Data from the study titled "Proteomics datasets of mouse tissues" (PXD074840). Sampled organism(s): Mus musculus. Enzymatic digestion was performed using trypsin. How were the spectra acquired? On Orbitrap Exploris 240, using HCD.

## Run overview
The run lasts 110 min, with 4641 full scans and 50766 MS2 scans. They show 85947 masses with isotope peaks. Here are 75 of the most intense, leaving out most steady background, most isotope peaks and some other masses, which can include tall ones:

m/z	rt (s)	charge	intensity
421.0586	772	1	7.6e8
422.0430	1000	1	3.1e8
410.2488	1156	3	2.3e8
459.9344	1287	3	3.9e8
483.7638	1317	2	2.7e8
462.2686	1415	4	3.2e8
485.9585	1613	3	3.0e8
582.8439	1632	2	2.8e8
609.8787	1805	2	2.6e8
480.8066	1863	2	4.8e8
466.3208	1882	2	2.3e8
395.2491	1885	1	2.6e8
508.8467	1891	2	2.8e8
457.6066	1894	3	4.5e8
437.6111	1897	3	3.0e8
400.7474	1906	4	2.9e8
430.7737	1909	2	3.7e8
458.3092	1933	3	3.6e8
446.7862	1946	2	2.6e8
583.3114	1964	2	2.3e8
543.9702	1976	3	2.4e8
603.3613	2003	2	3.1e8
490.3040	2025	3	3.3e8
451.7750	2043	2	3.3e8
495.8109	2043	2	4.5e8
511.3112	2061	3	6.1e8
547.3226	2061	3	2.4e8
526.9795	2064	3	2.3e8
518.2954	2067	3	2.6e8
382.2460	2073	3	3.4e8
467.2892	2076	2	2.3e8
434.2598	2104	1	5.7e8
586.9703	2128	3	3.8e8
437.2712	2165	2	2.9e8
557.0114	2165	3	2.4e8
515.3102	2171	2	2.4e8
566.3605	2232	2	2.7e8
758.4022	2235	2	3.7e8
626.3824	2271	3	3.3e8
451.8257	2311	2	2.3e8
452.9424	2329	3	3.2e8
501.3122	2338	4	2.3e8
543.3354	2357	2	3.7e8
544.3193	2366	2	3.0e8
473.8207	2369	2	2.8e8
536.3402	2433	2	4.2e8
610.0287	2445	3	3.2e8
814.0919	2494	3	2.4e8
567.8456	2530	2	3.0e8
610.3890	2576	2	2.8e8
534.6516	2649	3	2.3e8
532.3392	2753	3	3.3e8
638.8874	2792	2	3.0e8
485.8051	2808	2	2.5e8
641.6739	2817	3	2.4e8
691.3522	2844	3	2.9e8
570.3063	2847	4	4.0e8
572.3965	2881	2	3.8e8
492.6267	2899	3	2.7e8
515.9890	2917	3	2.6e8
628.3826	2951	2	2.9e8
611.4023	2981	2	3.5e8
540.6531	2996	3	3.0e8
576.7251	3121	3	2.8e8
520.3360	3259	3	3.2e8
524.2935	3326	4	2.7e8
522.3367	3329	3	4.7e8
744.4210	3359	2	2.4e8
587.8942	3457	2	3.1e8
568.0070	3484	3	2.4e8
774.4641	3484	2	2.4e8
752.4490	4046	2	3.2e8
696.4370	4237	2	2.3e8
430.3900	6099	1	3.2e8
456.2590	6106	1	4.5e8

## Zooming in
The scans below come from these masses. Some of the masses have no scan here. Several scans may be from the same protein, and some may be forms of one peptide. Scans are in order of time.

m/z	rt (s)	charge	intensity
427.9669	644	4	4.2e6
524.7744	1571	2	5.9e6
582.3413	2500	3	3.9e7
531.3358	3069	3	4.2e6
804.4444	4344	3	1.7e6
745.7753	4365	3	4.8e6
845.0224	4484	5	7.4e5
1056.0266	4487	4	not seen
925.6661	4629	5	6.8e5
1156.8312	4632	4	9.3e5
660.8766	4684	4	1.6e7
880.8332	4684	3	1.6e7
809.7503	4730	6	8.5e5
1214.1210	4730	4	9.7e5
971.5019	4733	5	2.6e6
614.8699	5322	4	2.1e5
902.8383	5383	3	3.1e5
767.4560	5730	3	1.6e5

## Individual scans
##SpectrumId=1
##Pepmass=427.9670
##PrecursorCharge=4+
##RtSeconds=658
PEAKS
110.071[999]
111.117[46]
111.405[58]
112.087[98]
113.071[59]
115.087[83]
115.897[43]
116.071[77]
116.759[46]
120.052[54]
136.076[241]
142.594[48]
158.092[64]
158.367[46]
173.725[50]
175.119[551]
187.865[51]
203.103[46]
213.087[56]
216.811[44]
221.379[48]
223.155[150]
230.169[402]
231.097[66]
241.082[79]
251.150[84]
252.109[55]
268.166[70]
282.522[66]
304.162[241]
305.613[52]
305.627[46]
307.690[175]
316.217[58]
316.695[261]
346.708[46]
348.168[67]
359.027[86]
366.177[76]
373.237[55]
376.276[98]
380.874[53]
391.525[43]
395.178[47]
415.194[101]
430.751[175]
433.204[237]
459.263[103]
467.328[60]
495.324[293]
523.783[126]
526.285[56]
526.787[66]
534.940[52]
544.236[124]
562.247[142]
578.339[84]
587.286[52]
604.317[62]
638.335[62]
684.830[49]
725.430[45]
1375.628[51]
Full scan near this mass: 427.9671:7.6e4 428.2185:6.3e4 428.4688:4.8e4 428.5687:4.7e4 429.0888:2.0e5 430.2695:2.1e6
Candidate: unknown

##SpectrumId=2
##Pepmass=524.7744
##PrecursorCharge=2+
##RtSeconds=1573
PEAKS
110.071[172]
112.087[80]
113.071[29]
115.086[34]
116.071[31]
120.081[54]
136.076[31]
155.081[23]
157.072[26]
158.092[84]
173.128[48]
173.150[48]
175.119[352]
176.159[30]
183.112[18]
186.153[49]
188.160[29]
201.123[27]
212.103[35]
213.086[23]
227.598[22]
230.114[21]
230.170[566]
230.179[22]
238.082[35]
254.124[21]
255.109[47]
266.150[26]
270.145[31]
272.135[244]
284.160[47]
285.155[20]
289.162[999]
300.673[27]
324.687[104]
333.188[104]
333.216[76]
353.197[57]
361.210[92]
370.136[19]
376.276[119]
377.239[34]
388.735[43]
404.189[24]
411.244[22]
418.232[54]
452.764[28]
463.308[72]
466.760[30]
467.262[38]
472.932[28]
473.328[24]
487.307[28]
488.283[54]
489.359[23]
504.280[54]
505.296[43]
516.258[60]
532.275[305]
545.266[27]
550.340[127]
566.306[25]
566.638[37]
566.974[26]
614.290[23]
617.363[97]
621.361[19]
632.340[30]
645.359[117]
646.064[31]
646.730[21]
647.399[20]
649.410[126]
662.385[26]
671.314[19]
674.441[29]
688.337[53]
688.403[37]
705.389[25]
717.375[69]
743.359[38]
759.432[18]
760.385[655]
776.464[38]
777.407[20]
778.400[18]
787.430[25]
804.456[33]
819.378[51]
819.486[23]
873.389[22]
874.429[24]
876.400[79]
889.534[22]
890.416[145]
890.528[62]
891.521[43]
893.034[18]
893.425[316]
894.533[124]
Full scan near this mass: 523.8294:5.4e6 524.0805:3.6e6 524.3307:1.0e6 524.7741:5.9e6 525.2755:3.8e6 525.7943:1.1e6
Candidate: (tmt)-MGNLDNR
Probability correct: 99%
Fragment assignments: {"y(1)": 175.119, "y(2)": 289.162, "y(3)": 404.189, "y(6)": 688.337, "b(1)": 361.210, "b(2)": 418.232, "b(3)": 532.275, "b(4)": 645.359, "b(5)": 760.385, "b(6)": 874.429, "y(1)-NH3": 158.092, "y(2)-NH3": 272.135, "y(5)-NH3": 614.290, "y(6)-NH3": 671.314, "b(5)-NH3": 743.359, "a(1)": 333.216, "a(3)": 504.280, "a(4)": 617.363, "p-NH3²⁺": 516.258, "internal GNL": 285.155, "imm. R-NH3": 112.087, "cleaved tag": 230.170}

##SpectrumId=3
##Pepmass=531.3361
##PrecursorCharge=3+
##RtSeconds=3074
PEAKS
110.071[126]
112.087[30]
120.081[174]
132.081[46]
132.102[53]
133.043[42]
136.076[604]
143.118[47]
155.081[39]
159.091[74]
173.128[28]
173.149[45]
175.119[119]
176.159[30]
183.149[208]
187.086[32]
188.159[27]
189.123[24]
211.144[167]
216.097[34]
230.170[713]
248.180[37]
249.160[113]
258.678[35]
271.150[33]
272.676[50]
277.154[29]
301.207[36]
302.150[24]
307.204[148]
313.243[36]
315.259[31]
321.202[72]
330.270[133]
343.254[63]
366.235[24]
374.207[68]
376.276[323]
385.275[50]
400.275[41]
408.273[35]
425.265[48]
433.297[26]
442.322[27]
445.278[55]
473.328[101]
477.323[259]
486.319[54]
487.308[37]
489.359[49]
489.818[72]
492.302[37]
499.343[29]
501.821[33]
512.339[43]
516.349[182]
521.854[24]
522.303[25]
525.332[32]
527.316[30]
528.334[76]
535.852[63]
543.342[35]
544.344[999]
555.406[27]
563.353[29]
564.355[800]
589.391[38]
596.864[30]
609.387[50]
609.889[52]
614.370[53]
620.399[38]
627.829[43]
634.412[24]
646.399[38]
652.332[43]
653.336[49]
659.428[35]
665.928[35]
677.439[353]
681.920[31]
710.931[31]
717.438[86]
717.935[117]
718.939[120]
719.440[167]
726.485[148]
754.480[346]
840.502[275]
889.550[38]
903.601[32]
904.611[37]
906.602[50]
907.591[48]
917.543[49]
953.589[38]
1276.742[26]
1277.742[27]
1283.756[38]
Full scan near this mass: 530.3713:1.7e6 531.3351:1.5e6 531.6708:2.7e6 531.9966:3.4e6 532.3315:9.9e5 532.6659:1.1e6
Candidate: (tmt)-AVVDK(tmt)VFLSR
Probability correct: 90%
Fragment assignments: {"y(1)": 175.119, "y(4)": 522.303, "y(6)²⁺": 489.818, "y(8)²⁺": 596.864, "y(9)²⁺": 646.399, "b(1)": 301.207, "b(2)": 400.275, "b(3)": 499.343, "b(4)": 614.370, "b(5)²⁺": 486.319, "b(6)²⁺": 535.852, "b(7)²⁺": 609.387, "b(8)²⁺": 665.928, "p-H2O³⁺": 525.332, "imm. R-NH3": 112.087, "imm. F": 120.081, "cleaved tag": 230.170, "b(7)²⁺ M+1": 609.889}

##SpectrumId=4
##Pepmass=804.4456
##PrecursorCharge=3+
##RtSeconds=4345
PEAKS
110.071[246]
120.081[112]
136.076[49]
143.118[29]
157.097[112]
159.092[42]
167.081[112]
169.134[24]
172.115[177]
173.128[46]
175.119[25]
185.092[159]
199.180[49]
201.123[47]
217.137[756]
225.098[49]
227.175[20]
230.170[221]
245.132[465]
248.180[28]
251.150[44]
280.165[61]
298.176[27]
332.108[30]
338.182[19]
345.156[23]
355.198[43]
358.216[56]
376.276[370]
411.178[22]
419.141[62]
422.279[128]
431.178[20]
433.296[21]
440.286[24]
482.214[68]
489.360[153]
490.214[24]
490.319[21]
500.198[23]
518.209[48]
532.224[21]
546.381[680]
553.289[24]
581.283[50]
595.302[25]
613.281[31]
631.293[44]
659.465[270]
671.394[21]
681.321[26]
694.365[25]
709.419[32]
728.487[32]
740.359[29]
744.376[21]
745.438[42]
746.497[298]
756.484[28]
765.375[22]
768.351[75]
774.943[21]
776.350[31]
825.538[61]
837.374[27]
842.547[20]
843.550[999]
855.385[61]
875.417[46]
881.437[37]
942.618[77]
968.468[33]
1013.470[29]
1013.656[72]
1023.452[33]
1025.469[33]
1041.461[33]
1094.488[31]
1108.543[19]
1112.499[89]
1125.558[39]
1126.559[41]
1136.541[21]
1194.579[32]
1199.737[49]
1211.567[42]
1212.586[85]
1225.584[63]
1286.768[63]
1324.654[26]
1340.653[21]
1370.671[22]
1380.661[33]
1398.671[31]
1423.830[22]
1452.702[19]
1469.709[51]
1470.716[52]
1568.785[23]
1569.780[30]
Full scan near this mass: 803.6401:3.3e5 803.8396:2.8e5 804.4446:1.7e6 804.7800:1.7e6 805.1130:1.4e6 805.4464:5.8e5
Candidate: MLISSEDVLHSWAVPSLGLK(tmt)
Probability correct: 99%
Fragment assignments: {"y(1)": 376.276, "y(2)": 489.360, "y(3)": 546.381, "y(4)": 659.465, "y(5)": 746.497, "y(6)": 843.550, "y(6)²⁺": 422.279, "y(7)": 942.618, "y(8)": 1013.656, "y(9)": 1199.737, "y(10)": 1286.768, "y(11)": 1423.830, "b(2)": 245.132, "b(3)": 358.216, "b(7)": 776.350, "b(8)": 875.417, "b(10)": 1125.558, "b(11)": 1212.586, "b(12)": 1398.671, "b(13)": 1469.709, "b(14)": 1568.785, "y(5)-H2O": 728.487, "y(6)-H2O": 825.538, "b(11)-H2O": 1194.579, "b(12)-H2O": 1380.661, "a(2)": 217.137, "a(12)": 1370.671, "internal PS-CO": 157.097, "internal PS-H2O": 167.081, "internal IS-CO": 173.128, "internal PS": 185.092, "internal LI-CO": 199.180, "internal IS": 201.123, "internal HS": 225.098, "internal LI": 227.175, "internal LH": 251.150, "internal PSL-H2O": 280.165, "internal PSL": 298.176, "internal SED": 332.108, "internal LHS": 338.182, "internal SWA": 345.156, "internal AVPS": 355.198, "internal HSW": 411.178, "internal SSED": 419.141, "internal SEDV": 431.178, "internal HSWA": 482.214, "imm. H": 110.071, "imm. W": 159.092, "cleaved tag": 230.170, "b(10) M+1": 1126.559, "b(13) M+1": 1470.716, "b(14) M+1": 1569.780}

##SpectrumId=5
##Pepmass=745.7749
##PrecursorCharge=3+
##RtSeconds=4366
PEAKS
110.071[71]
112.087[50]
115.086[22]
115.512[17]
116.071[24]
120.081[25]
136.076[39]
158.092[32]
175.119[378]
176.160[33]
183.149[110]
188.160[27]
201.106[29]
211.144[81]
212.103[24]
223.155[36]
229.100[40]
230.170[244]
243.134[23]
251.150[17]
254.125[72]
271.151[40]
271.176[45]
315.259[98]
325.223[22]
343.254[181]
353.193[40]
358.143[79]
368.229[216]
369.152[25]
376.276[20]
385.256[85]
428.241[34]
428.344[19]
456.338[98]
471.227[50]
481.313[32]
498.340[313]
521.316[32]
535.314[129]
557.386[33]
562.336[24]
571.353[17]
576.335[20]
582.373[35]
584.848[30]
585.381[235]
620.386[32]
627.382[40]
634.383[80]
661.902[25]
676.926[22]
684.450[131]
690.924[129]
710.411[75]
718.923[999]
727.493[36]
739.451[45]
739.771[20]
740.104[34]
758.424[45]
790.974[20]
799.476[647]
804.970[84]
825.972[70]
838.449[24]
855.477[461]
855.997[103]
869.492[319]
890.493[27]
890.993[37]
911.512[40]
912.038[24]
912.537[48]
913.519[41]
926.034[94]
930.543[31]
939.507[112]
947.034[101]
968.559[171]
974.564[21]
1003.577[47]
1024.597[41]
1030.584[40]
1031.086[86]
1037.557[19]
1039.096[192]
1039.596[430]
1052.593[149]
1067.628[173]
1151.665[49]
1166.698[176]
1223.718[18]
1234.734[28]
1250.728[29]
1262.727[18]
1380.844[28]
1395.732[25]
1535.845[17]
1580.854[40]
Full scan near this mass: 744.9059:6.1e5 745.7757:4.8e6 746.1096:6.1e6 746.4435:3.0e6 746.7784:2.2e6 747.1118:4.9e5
Candidate: (tmt)-LLEVDNRVVLPMELPIR
Probability correct: 99%
Fragment assignments: {"y(1)": 175.119, "y(3)": 385.256, "y(4)": 498.340, "y(5)": 627.382, "y(6)": 758.424, "y(7)": 855.477, "y(7)²⁺": 428.241, "y(8)": 968.559, "y(9)": 1067.628, "y(10)": 1166.698, "y(11)²⁺": 661.902, "y(12)²⁺": 718.923, "y(14)²⁺": 825.972, "y(15)²⁺": 890.493, "y(16)²⁺": 947.034, "b(1)": 343.254, "b(2)": 456.338, "b(3)": 585.381, "b(4)": 684.450, "b(5)": 799.476, "b(6)": 913.519, "b(7)²⁺": 535.314, "b(8)²⁺": 584.848, "b(9)²⁺": 634.383, "b(10)": 1380.844, "b(10)²⁺": 690.924, "b(11)²⁺": 739.451, "b(12)²⁺": 804.970, "b(13)²⁺": 869.492, "b(14)²⁺": 926.034, "b(15)²⁺": 974.564, "y(1)-NH3": 158.092, "y(2)-NH3": 271.176, "y(3)-NH3": 368.229, "y(4)-NH3": 481.313, "y(7)-NH3": 838.449, "y(12)-NH3²⁺": 710.411, "b(7)-NH3": 1052.593, "b(8)-NH3": 1151.665, "b(8)-NH3²⁺": 576.335, "b(9)-NH3": 1250.728, "a(1)": 315.259, "a(2)": 428.344, "a(3)": 557.386, "p-H2O³⁺": 739.771, "p-NH3³⁺": 740.104, "internal LP-CO": 183.149, "internal PM-CO": 201.106, "internal LP": 211.144, "internal PM": 229.100, "internal LE": 243.134, "internal NR": 271.151, "internal PME": 358.143, "internal LPME": 471.227, "imm. R-NH3": 112.087, "cleaved tag": 230.170, "y(15)²⁺ M+1": 890.993}

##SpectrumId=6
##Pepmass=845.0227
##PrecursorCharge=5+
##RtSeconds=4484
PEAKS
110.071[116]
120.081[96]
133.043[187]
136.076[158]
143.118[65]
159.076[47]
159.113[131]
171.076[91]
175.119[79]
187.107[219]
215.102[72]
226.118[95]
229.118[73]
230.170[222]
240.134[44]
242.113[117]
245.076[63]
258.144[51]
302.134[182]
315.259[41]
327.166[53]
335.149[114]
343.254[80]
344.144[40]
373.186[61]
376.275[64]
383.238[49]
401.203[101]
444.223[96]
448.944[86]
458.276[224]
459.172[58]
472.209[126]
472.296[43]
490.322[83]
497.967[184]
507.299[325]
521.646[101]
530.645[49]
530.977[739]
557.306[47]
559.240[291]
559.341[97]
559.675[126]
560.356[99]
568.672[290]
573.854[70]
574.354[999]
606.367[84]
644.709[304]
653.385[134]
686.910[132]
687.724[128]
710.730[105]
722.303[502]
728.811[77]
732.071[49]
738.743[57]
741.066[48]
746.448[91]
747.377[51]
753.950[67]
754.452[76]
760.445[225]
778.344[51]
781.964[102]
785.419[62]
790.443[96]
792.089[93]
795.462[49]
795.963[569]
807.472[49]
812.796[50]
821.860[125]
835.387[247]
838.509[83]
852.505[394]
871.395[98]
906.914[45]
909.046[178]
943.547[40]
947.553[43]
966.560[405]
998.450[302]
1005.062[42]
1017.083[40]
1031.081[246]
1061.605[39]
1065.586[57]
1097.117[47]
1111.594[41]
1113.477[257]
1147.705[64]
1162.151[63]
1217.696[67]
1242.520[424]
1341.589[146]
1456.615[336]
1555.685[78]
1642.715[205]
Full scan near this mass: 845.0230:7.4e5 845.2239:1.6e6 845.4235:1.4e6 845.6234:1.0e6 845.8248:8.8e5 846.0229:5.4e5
Candidate: (tmt)-LFYHK(tmt)PQFAILDEC(cam)TSAVSVDVEDYIYSHC(cam)R
Probability correct: 99%
Fragment assignments: {"y(1)": 175.119, "y(2)": 335.149, "y(3)": 472.209, "y(4)": 559.240, "y(5)": 722.303, "y(6)": 835.387, "y(7)": 998.450, "y(8)": 1113.477, "y(9)": 1242.520, "y(10)": 1341.589, "y(11)": 1456.615, "y(11)²⁺": 728.811, "y(12)": 1555.685, "y(12)²⁺": 778.344, "y(13)": 1642.715, "y(13)²⁺": 821.860, "y(14)²⁺": 871.395, "y(15)²⁺": 906.914, "b(1)": 343.254, "b(2)": 490.322, "b(3)": 653.385, "b(4)": 790.443, "b(5)": 1147.705, "b(5)²⁺": 574.354, "b(5)³⁺": 383.238, "b(7)²⁺": 686.910, "b(7)³⁺": 458.276, "b(8)²⁺": 760.445, "b(8)³⁺": 507.299, "b(9)²⁺": 795.963, "b(9)³⁺": 530.977, "b(10)²⁺": 852.505, "b(10)³⁺": 568.672, "b(11)²⁺": 909.046, "b(11)³⁺": 606.367, "b(12)²⁺": 966.560, "b(12)³⁺": 644.709, "b(13)²⁺": 1031.081, "b(13)³⁺": 687.724, "b(14)³⁺": 741.066, "a(1)": 315.259, "internal SA": 159.076, "internal VS-CO": 159.113, "internal VS": 187.107, "internal VD": 215.102, "internal PQ": 226.118, "internal LD": 229.118, "internal SAV-H2O": 240.134, "internal DE": 245.076, "internal SAV": 258.144, "internal SVD": 302.134, "internal DVE": 344.144, "internal PQF": 373.186, "internal VSVD": 401.203, "internal PQFA": 444.223, "internal DVED": 459.172, "internal PQFAI": 557.306, "imm. H": 110.071, "imm. F": 120.081, "imm. C(cam)": 133.043, "imm. Y": 136.076, "cleaved tag": 230.170}

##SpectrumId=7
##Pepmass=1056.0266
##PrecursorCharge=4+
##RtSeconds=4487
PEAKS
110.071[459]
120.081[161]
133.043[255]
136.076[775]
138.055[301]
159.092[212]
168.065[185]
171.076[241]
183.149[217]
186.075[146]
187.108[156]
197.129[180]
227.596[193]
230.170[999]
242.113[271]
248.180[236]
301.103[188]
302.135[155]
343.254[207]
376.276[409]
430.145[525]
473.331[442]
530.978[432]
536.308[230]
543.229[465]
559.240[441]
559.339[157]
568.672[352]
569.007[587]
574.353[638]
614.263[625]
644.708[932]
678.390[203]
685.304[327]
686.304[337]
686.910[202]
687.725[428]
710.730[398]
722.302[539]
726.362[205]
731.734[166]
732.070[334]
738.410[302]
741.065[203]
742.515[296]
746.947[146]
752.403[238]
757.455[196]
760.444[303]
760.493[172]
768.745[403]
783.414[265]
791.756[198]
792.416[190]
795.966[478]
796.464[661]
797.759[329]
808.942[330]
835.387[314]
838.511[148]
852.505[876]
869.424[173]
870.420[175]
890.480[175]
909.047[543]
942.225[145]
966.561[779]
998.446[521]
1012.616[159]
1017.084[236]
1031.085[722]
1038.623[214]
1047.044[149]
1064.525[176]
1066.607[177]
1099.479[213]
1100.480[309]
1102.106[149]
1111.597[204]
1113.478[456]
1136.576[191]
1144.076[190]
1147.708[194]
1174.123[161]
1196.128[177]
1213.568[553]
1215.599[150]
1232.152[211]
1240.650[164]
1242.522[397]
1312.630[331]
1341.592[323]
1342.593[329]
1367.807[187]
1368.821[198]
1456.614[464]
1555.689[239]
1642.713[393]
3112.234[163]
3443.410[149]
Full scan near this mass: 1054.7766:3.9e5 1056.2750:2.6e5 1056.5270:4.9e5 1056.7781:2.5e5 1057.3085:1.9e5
The same neutral mass as scan 6, at another charge and at about the same time. Shared peaks include scan 6's y(6), y(7), y(8), y(9), y(10), y(11), y(12) and y(13).
Candidate: (tmt)-LFYHK(tmt)PQFAILDEC(cam)TSAVSVDVEDYIYSHC(cam)R
Probability correct: 99%
Fragment assignments: {"y(4)": 559.240, "y(5)": 722.302, "y(6)": 835.387, "y(7)": 998.446, "y(8)": 1113.478, "y(9)": 1242.522, "y(10)": 1341.592, "y(11)": 1456.614, "y(12)": 1555.689, "y(13)": 1642.713, "b(1)": 343.254, "b(5)": 1147.708, "b(5)²⁺": 574.353, "b(7)²⁺": 686.910, "b(8)²⁺": 760.444, "b(9)²⁺": 795.966, "b(9)³⁺": 530.978, "b(10)²⁺": 852.505, "b(10)³⁺": 568.672, "b(11)²⁺": 909.047, "b(12)²⁺": 966.561, "b(12)³⁺": 644.708, "b(13)²⁺": 1031.085, "b(13)³⁺": 687.725, "b(14)³⁺": 741.065, "b(17)²⁺": 1240.650, "y(23)-H2O²⁺": 1342.593, "b(7)-NH3²⁺": 678.390, "b(16)-H2O²⁺": 1196.128, "b(17)-NH3²⁺": 1232.152, "internal VS": 187.108, "internal SVD": 302.135, "imm. H": 110.071, "imm. F": 120.081, "imm. C(cam)": 133.043, "imm. Y": 136.076, "cleaved tag": 230.170, "b(10)³⁺ M+1": 569.007, "b(9)²⁺ M+1": 796.464}

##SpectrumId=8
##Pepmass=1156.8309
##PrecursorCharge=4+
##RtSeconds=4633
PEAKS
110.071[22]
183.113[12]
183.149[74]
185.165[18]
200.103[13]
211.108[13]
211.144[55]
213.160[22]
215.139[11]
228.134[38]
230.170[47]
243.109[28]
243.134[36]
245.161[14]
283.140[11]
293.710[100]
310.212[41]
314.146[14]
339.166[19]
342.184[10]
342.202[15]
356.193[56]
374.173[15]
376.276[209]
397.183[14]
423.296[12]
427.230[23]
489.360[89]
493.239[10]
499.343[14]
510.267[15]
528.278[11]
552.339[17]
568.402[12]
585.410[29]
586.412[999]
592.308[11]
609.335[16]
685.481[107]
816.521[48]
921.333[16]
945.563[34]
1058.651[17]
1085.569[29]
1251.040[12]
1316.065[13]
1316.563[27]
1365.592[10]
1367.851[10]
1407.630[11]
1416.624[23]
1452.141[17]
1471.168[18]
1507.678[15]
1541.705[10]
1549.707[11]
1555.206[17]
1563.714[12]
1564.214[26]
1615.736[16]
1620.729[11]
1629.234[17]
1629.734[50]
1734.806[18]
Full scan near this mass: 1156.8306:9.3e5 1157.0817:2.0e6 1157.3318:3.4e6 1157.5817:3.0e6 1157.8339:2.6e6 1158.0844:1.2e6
Candidate: LNQATVTSNRPGLFYGQC(cam)SEIC(cam)GSNHSFMPIVLEMVPLK(tmt)
Probability correct: 90%
Fragment assignments: {"y(1)": 376.276, "y(2)": 489.360, "y(3)": 586.412, "y(3)²⁺": 293.710, "y(4)": 685.481, "y(5)": 816.521, "y(6)": 945.563, "y(7)": 1058.651, "y(10)": 1367.851, "b(2)": 228.134, "b(3)": 356.193, "b(4)": 427.230, "b(5)": 528.278, "b(10)": 1085.569, "b(28)²⁺": 1563.714, "b(29)²⁺": 1629.234, "y(3)-H2O": 568.402, "b(2)-NH3": 211.108, "b(3)-NH3": 339.166, "b(5)-H2O": 510.267, "b(6)-H2O": 609.335, "b(28)-NH3²⁺": 1555.206, "b(29)-NH3²⁺": 1620.729, "internal PI-CO": 183.149, "internal IV-CO": 185.165, "internal QA": 200.103, "internal PI": 211.144, "internal IV": 213.160, "internal EI-CO": 215.139, "internal NQ": 243.109, "internal EI": 243.134, "internal PIV": 310.212, "internal NQA": 314.146, "internal MPI": 342.184, "internal VLE": 342.202, "internal LEM": 374.173, "internal PIVL": 423.296, "internal PIVLE": 552.339, "imm. H": 110.071, "cleaved tag": 230.170, "b(28)²⁺ M+1": 1564.214, "b(29)²⁺ M+1": 1629.734}

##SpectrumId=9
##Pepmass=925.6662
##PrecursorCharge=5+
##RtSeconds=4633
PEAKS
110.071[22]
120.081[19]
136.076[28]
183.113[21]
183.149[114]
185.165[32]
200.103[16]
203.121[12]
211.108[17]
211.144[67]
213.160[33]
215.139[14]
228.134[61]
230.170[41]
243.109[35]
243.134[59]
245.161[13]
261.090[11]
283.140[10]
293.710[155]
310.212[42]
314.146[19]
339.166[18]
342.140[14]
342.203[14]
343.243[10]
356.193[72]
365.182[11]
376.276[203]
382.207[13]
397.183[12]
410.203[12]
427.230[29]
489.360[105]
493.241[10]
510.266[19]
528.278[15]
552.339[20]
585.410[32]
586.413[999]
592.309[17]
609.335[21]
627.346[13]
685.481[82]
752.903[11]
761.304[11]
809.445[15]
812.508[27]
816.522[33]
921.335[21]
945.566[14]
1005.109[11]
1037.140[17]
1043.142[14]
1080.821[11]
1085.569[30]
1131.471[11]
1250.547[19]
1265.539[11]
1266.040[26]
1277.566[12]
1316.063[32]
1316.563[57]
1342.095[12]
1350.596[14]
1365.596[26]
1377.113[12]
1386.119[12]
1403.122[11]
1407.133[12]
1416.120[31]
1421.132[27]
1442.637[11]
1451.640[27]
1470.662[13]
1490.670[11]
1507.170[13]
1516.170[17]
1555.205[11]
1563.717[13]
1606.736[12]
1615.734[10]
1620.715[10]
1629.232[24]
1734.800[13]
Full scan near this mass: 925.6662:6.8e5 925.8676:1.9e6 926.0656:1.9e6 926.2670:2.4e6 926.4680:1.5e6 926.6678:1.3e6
Same neutral mass as scan 8, in a different charge state and at about the same time. Recurring here: that scan's b(29)²⁺, y(1), y(2), y(3), y(3)²⁺, y(4), y(5) and y(6).
Candidate: LNQATVTSNRPGLFYGQC(cam)SEIC(cam)GSNHSFMPIVLEMVPLK(tmt)
Probability correct: 90%
Fragment assignments: {"y(1)": 376.276, "y(2)": 489.360, "y(3)": 586.413, "y(3)²⁺": 293.710, "y(4)": 685.481, "y(4)²⁺": 343.243, "y(5)": 816.522, "y(6)": 945.566, "b(2)": 228.134, "b(3)": 356.193, "b(4)": 427.230, "b(5)": 528.278, "b(6)": 627.346, "b(10)": 1085.569, "b(28)²⁺": 1563.717, "b(29)²⁺": 1629.232, "b(2)-NH3": 211.108, "b(3)-NH3": 339.166, "b(4)-NH3": 410.203, "b(5)-H2O": 510.266, "b(6)-H2O": 609.335, "b(28)-NH3²⁺": 1555.205, "b(29)-NH3²⁺": 1620.715, "internal PI-CO": 183.149, "internal IV-CO": 185.165, "internal QA": 200.103, "internal PI": 211.144, "internal IV": 213.160, "internal EI-CO": 215.139, "internal NQ": 243.109, "internal EI": 243.134, "internal EM": 261.090, "internal PIV": 310.212, "internal NQA": 314.146, "internal VLE": 342.203, "internal PIVLE": 552.339, "imm. H": 110.071, "imm. F": 120.081, "imm. Y": 136.076, "cleaved tag": 230.170}

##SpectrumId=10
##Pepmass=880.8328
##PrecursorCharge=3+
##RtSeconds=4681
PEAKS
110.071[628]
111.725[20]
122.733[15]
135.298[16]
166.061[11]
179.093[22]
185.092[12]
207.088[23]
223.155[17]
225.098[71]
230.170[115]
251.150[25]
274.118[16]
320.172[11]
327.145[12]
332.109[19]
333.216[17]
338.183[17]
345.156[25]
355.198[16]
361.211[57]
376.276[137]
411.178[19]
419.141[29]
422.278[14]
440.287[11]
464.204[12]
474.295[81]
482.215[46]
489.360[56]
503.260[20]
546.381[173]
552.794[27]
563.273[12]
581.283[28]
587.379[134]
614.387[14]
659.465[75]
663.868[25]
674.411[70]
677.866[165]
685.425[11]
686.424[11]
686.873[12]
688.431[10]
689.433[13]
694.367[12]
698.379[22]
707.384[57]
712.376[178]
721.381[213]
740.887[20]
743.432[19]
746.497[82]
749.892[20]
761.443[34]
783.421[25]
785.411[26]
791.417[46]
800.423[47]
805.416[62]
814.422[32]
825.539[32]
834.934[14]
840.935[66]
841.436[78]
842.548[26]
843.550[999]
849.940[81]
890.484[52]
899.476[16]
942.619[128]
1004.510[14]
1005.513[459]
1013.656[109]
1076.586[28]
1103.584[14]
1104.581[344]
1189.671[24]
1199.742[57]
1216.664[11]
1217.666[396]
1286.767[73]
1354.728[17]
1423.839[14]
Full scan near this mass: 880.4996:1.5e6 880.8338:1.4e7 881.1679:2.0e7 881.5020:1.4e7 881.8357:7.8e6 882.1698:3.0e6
Against scan 4, this peptide measures about 229.16 Da heavier. The peaks in common include scan 4's y(4), y(5), y(6), y(6)²⁺, y(7), y(8), y(9) and y(10). Shifted by that mass: that scan's b(2) to 474.295, b(3) to 587.379, b(7) to 1005.513, b(8) to 1104.581, b(10) to 1354.728.
Candidate: (tmt)-MLISSEDVLHSWAVPSLGLK(tmt)
Probability correct: 99%
Fragment assignments: {"y(1)": 376.276, "y(2)": 489.360, "y(3)": 546.381, "y(4)": 659.465, "y(5)": 746.497, "y(6)": 843.550, "y(6)²⁺": 422.278, "y(7)": 942.619, "y(8)": 1013.656, "y(9)": 1199.742, "y(10)": 1286.767, "b(1)": 361.211, "b(2)": 474.295, "b(3)": 587.379, "b(4)": 674.411, "b(5)": 761.443, "b(6)": 890.484, "b(7)": 1005.513, "b(8)": 1104.581, "b(9)": 1217.666, "b(10)": 1354.728, "b(10)²⁺": 677.866, "b(11)²⁺": 721.381, "b(12)²⁺": 814.422, "b(13)²⁺": 849.940, "b(14)²⁺": 899.476, "y(6)-H2O": 825.539, "b(5)-H2O": 743.432, "b(11)-H2O²⁺": 712.376, "b(12)-H2O²⁺": 805.416, "b(13)-H2O²⁺": 840.935, "a(1)": 333.216, "a(8)": 1076.586, "a(9)": 1189.671, "internal PS": 185.092, "internal HS-H2O": 207.088, "internal LH-CO": 223.155, "internal HS": 225.098, "internal LH": 251.150, "internal SW": 274.118, "internal LHS-H2O": 320.172, "internal SWA-H2O": 327.145, "internal SED": 332.109, "internal LHS": 338.183, "internal SWA": 345.156, "internal AVPS": 355.198, "internal HSW": 411.178, "internal SSED": 419.141, "internal HSWA": 482.215, "imm. H": 110.071, "cleaved tag": 230.170, "b(13)-H2O²⁺ M+1": 841.436}

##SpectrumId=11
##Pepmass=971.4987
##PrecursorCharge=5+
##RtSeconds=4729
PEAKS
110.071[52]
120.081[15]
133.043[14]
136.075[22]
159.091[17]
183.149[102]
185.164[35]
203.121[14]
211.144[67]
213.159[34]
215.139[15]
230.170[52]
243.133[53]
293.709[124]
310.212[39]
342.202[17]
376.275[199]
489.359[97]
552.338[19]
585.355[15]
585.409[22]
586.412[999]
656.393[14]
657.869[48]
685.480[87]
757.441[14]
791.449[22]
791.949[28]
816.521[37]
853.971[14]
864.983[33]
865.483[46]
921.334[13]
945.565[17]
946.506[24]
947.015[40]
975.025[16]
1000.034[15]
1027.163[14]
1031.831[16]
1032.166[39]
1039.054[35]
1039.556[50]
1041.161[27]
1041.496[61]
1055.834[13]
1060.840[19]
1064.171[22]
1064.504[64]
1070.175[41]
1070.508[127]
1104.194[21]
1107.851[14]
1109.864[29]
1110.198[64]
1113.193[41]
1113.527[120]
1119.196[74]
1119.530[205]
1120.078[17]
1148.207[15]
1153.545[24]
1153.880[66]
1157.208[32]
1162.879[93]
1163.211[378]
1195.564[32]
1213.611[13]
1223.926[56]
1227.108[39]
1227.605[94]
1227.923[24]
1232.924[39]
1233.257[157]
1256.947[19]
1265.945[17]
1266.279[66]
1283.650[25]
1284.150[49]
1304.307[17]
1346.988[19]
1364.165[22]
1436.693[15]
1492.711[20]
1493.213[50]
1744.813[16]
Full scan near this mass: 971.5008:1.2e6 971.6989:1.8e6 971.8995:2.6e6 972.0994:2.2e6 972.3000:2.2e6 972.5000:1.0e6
Compared with scan 9, the neutral mass is about 229.16 Da heavier. The peaks in common include that scan's y(1), y(2), y(3), y(3)²⁺, y(4), y(5) and y(6). Shifted by that mass: that scan's b(3) to 585.355, b(4) to 656.393, b(5) to 757.441.
Candidate: (tmt)-LNQATVTSNRPGLFYGQC(cam)SEIC(cam)GSNHSFMPIVLEMVPLK(tmt)
Probability correct: 99%
Fragment assignments: {"y(1)": 376.275, "y(2)": 489.359, "y(3)": 586.412, "y(3)²⁺": 293.709, "y(4)": 685.480, "y(5)": 816.521, "y(6)": 945.565, "b(3)": 585.355, "b(4)": 656.393, "b(5)": 757.441, "b(10)²⁺": 657.869, "b(13)²⁺": 791.449, "b(14)²⁺": 864.983, "b(15)²⁺": 946.506, "b(16)²⁺": 975.025, "b(17)²⁺": 1039.054, "b(20)²⁺": 1227.108, "b(21)²⁺": 1283.650, "b(25)²⁺": 1492.711, "b(26)³⁺": 1041.161, "b(27)³⁺": 1070.175, "b(28)³⁺": 1119.196, "b(29)³⁺": 1162.879, "b(31)³⁺": 1232.924, "b(32)³⁺": 1265.945, "internal PI-CO": 183.149, "internal IV-CO": 185.164, "internal PI": 211.144, "internal IV": 213.159, "internal EI-CO": 215.139, "internal EI": 243.133, "internal PIV": 310.212, "internal VLE": 342.202, "internal PIVLE": 552.338, "imm. H": 110.071, "imm. F": 120.081, "imm. C(cam)": 133.043, "imm. Y": 136.075, "cleaved tag": 230.170, "b(13)²⁺ M+1": 791.949, "b(14)²⁺ M+1": 865.483, "b(15)²⁺ M+1": 947.015, "b(17)²⁺ M+1": 1039.556, "b(26)³⁺ M+1": 1041.496, "b(27)³⁺ M+1": 1070.508, "b(28)³⁺ M+1": 1119.530, "b(20)²⁺ M+1": 1227.605, "b(31)³⁺ M+1": 1233.257, "b(32)³⁺ M+1": 1266.279, "b(21)²⁺ M+1": 1284.150, "b(25)²⁺ M+1": 1493.213}

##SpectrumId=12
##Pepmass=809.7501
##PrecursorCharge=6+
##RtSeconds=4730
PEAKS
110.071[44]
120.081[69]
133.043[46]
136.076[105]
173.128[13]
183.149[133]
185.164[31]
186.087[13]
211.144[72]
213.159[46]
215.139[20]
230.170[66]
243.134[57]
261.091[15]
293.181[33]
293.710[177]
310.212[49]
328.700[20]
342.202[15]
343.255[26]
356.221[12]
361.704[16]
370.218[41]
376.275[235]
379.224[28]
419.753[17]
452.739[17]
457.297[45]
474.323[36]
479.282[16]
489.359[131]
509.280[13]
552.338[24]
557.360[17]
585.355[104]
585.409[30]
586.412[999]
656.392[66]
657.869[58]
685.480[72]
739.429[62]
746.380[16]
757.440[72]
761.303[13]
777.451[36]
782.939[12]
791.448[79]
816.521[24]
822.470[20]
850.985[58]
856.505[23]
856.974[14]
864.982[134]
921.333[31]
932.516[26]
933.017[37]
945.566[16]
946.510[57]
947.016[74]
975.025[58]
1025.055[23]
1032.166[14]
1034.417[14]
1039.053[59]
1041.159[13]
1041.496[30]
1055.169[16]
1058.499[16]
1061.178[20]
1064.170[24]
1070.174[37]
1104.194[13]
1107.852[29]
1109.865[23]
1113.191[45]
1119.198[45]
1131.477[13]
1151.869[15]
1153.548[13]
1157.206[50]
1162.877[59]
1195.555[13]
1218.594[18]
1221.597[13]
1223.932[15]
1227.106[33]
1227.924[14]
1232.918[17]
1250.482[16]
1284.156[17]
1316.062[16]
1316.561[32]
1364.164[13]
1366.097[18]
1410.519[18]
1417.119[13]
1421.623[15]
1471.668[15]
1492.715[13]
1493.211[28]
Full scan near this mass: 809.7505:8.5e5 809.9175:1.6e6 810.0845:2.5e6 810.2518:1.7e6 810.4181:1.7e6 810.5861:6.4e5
The same neutral mass as scan 11, at another charge and at about the same time. Shared peaks include that scan's b(31)³⁺, y(1), y(2), y(3), y(3)²⁺, y(4), y(5) and y(6).
Candidate: (tmt)-LNQATVTSNRPGLFYGQC(cam)SEIC(cam)GSNHSFMPIVLEMVPLK(tmt)
Probability correct: 99%
Fragment assignments: {"y(1)": 376.275, "y(2)": 489.359, "y(3)": 586.412, "y(3)²⁺": 293.710, "y(4)": 685.480, "y(5)": 816.521, "y(6)": 945.566, "b(1)": 343.255, "b(2)": 457.297, "b(3)": 585.355, "b(4)": 656.392, "b(5)": 757.440, "b(6)": 856.505, "b(10)²⁺": 657.869, "b(13)²⁺": 791.448, "b(14)²⁺": 864.982, "b(15)²⁺": 946.510, "b(16)²⁺": 975.025, "b(17)²⁺": 1039.053, "b(20)²⁺": 1227.106, "b(25)²⁺": 1492.715, "b(26)³⁺": 1041.159, "b(27)³⁺": 1070.174, "b(28)³⁺": 1119.198, "b(29)³⁺": 1162.877, "b(31)³⁺": 1232.918, "b(5)-H2O": 739.429, "b(13)-NH3²⁺": 782.939, "b(20)-NH3²⁺": 1218.594, "a(3)": 557.360, "internal PI-CO": 183.149, "internal IV-CO": 185.164, "internal GQ": 186.087, "internal PI": 211.144, "internal IV": 213.159, "internal EI-CO": 215.139, "internal EI": 243.134, "internal EM": 261.091, "internal PIV": 310.212, "internal VLE": 342.202, "internal PIVLE": 552.338, "imm. H": 110.071, "imm. F": 120.081, "imm. C(cam)": 133.043, "imm. Y": 136.076, "cleaved tag": 230.170, "b(15)²⁺ M+1": 947.016, "b(26)³⁺ M+1": 1041.496, "b(25)²⁺ M+1": 1493.211}

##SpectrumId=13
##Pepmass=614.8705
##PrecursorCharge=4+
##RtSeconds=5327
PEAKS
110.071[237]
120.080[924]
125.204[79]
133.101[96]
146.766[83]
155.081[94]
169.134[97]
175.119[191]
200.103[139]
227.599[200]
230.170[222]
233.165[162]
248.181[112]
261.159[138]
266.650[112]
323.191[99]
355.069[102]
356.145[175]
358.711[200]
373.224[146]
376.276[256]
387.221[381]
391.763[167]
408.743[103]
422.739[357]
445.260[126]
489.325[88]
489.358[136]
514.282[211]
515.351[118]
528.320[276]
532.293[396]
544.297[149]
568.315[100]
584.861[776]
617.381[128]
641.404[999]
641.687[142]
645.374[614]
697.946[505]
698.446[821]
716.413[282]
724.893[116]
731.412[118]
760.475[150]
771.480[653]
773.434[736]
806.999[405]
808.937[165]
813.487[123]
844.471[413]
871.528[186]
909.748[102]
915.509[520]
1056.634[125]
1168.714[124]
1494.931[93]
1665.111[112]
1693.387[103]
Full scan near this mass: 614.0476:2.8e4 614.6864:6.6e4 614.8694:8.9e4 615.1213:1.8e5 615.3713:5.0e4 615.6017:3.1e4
Candidate: (tmt)-NTSLAGAAFLLLC(cam)LLHK(tmt)R
Probability correct: 99%
Fragment assignments: {"y(1)": 175.119, "y(4)²⁺": 391.763, "y(6)²⁺": 528.320, "y(7)": 1168.714, "y(7)²⁺": 584.861, "y(8)²⁺": 641.404, "y(9)²⁺": 697.946, "y(10)²⁺": 771.480, "y(11)²⁺": 806.999, "b(2)": 445.260, "b(3)": 532.293, "b(4)": 645.374, "b(5)": 716.413, "b(6)": 773.434, "b(7)": 844.471, "b(8)": 915.509, "y(2)-NH3": 515.351, "b(3)-H2O": 514.282, "a(4)": 617.381, "internal AGA": 200.103, "internal FL-CO": 233.165, "internal FL": 261.159, "imm. H": 110.071, "imm. F": 120.080, "cleaved tag": 230.170, "y(9)²⁺ M+1": 698.446}

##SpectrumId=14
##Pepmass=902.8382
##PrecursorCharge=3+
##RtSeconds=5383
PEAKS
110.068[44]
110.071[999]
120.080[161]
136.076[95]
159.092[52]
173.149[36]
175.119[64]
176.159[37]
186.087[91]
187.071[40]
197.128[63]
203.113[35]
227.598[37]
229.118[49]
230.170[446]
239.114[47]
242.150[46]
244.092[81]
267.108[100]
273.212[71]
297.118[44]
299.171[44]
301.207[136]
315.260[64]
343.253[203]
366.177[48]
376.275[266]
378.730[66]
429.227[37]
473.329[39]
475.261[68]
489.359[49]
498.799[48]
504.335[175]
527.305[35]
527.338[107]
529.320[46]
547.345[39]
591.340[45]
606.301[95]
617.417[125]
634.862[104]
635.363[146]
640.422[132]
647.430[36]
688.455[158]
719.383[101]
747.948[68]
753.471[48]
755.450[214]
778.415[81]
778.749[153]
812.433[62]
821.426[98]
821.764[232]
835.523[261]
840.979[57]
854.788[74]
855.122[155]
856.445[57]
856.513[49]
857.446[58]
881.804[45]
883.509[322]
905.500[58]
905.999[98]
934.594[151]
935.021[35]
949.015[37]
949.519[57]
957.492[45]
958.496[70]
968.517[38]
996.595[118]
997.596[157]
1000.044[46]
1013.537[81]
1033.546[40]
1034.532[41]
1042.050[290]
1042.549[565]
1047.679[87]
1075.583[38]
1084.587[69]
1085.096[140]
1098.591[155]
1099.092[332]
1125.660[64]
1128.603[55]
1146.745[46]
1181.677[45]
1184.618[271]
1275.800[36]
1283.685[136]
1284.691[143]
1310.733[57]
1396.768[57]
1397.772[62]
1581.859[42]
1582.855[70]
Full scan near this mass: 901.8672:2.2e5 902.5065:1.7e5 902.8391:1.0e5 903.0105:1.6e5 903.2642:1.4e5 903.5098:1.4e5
Candidate: no peptide assigned

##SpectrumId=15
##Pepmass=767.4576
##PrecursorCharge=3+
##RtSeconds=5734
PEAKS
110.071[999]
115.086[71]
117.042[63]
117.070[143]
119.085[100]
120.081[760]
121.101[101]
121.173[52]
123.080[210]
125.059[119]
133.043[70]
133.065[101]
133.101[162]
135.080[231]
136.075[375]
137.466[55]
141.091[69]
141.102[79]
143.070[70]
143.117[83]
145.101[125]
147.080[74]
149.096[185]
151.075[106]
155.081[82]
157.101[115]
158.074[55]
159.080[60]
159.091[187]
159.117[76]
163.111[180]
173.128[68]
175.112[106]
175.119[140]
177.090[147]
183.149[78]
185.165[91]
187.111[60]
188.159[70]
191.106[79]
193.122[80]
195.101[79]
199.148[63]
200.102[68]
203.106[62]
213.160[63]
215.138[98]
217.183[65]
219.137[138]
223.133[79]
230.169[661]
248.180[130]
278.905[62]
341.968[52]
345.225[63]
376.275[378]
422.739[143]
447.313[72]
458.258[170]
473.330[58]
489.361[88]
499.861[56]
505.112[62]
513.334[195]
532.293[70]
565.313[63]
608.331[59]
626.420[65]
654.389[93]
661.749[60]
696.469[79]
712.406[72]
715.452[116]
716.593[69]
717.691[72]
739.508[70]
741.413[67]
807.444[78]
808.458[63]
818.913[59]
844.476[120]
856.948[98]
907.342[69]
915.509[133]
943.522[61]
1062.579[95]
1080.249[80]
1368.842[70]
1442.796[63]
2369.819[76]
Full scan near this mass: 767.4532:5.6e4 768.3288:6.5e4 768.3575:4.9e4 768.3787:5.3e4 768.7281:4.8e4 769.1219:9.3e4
Compared with scan 13, the neutral mass is about 156.10 Da lighter. Recurring here: that scan's b(3), b(7) and b(8).
Candidate: (tmt)-NTSLAGAAFLLLC(cam)LLHK(tmt)
Probability correct: 99%
Fragment assignments: {"y(1)": 376.275, "y(2)": 513.334, "y(3)": 626.420, "y(4)": 739.508, "b(3)": 532.293, "b(7)": 844.476, "b(8)": 915.509, "b(9)": 1062.579, "internal AGA": 200.102, "imm. H": 110.071, "imm. F": 120.081, "imm. C(cam)": 133.043, "cleaved tag": 230.169}

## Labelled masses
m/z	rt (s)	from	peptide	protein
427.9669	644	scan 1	unknown	-
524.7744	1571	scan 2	(tmt)-MGNLDNR	Abcd3
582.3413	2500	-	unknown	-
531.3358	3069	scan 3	(tmt)-AVVDK(tmt)VFLSR	Abcd3
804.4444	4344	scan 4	MLISSEDVLHSWAVPSLGLK(tmt)	Mtco2
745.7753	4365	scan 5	(tmt)-LLEVDNRVVLPMELPIR	Mtco2
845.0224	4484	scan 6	(tmt)-LFYHK(tmt)PQFAILDEC(cam)TSAVSVDVEDYIYSHC(cam)R	Abcd3
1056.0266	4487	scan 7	(tmt)-LFYHK(tmt)PQFAILDEC(cam)TSAVSVDVEDYIYSHC(cam)R	Abcd3
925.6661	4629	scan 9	LNQATVTSNRPGLFYGQC(cam)SEIC(cam)GSNHSFMPIVLEMVPLK(tmt)	Mtco2
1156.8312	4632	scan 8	LNQATVTSNRPGLFYGQC(cam)SEIC(cam)GSNHSFMPIVLEMVPLK(tmt)	Mtco2
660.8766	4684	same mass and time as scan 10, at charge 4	(tmt)-MLISSEDVLHSWAVPSLGLK(tmt)	Mtco2
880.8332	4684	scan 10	(tmt)-MLISSEDVLHSWAVPSLGLK(tmt)	Mtco2
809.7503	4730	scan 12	(tmt)-LNQATVTSNRPGLFYGQC(cam)SEIC(cam)GSNHSFMPIVLEMVPLK(tmt)	Mtco2
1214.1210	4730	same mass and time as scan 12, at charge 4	(tmt)-LNQATVTSNRPGLFYGQC(cam)SEIC(cam)GSNHSFMPIVLEMVPLK(tmt)	Mtco2
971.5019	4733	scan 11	(tmt)-LNQATVTSNRPGLFYGQC(cam)SEIC(cam)GSNHSFMPIVLEMVPLK(tmt)	Mtco2
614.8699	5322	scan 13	(tmt)-NTSLAGAAFLLLC(cam)LLHK(tmt)R	Abcd3
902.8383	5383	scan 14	unknown	-
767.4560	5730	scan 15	(tmt)-NTSLAGAAFLLLC(cam)LLHK(tmt)	Abcd3

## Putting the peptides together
- Scans 2, 3, 6, 7, 13 and 15: 5 peptides of ATP-binding cassette sub-family D member 3 (Abcd3, P55096). These scans cover residues 12-29, 57-66, 175-181 and 584-614 of its 659 residues.
- Scans 4, 5, 8, 9, 10, 11 and 12: 3 peptides of Cytochrome c oxidase subunit 2 (Mtco2, P00405). These scans cover residues 135-171 and 179-217 of its 227 residues.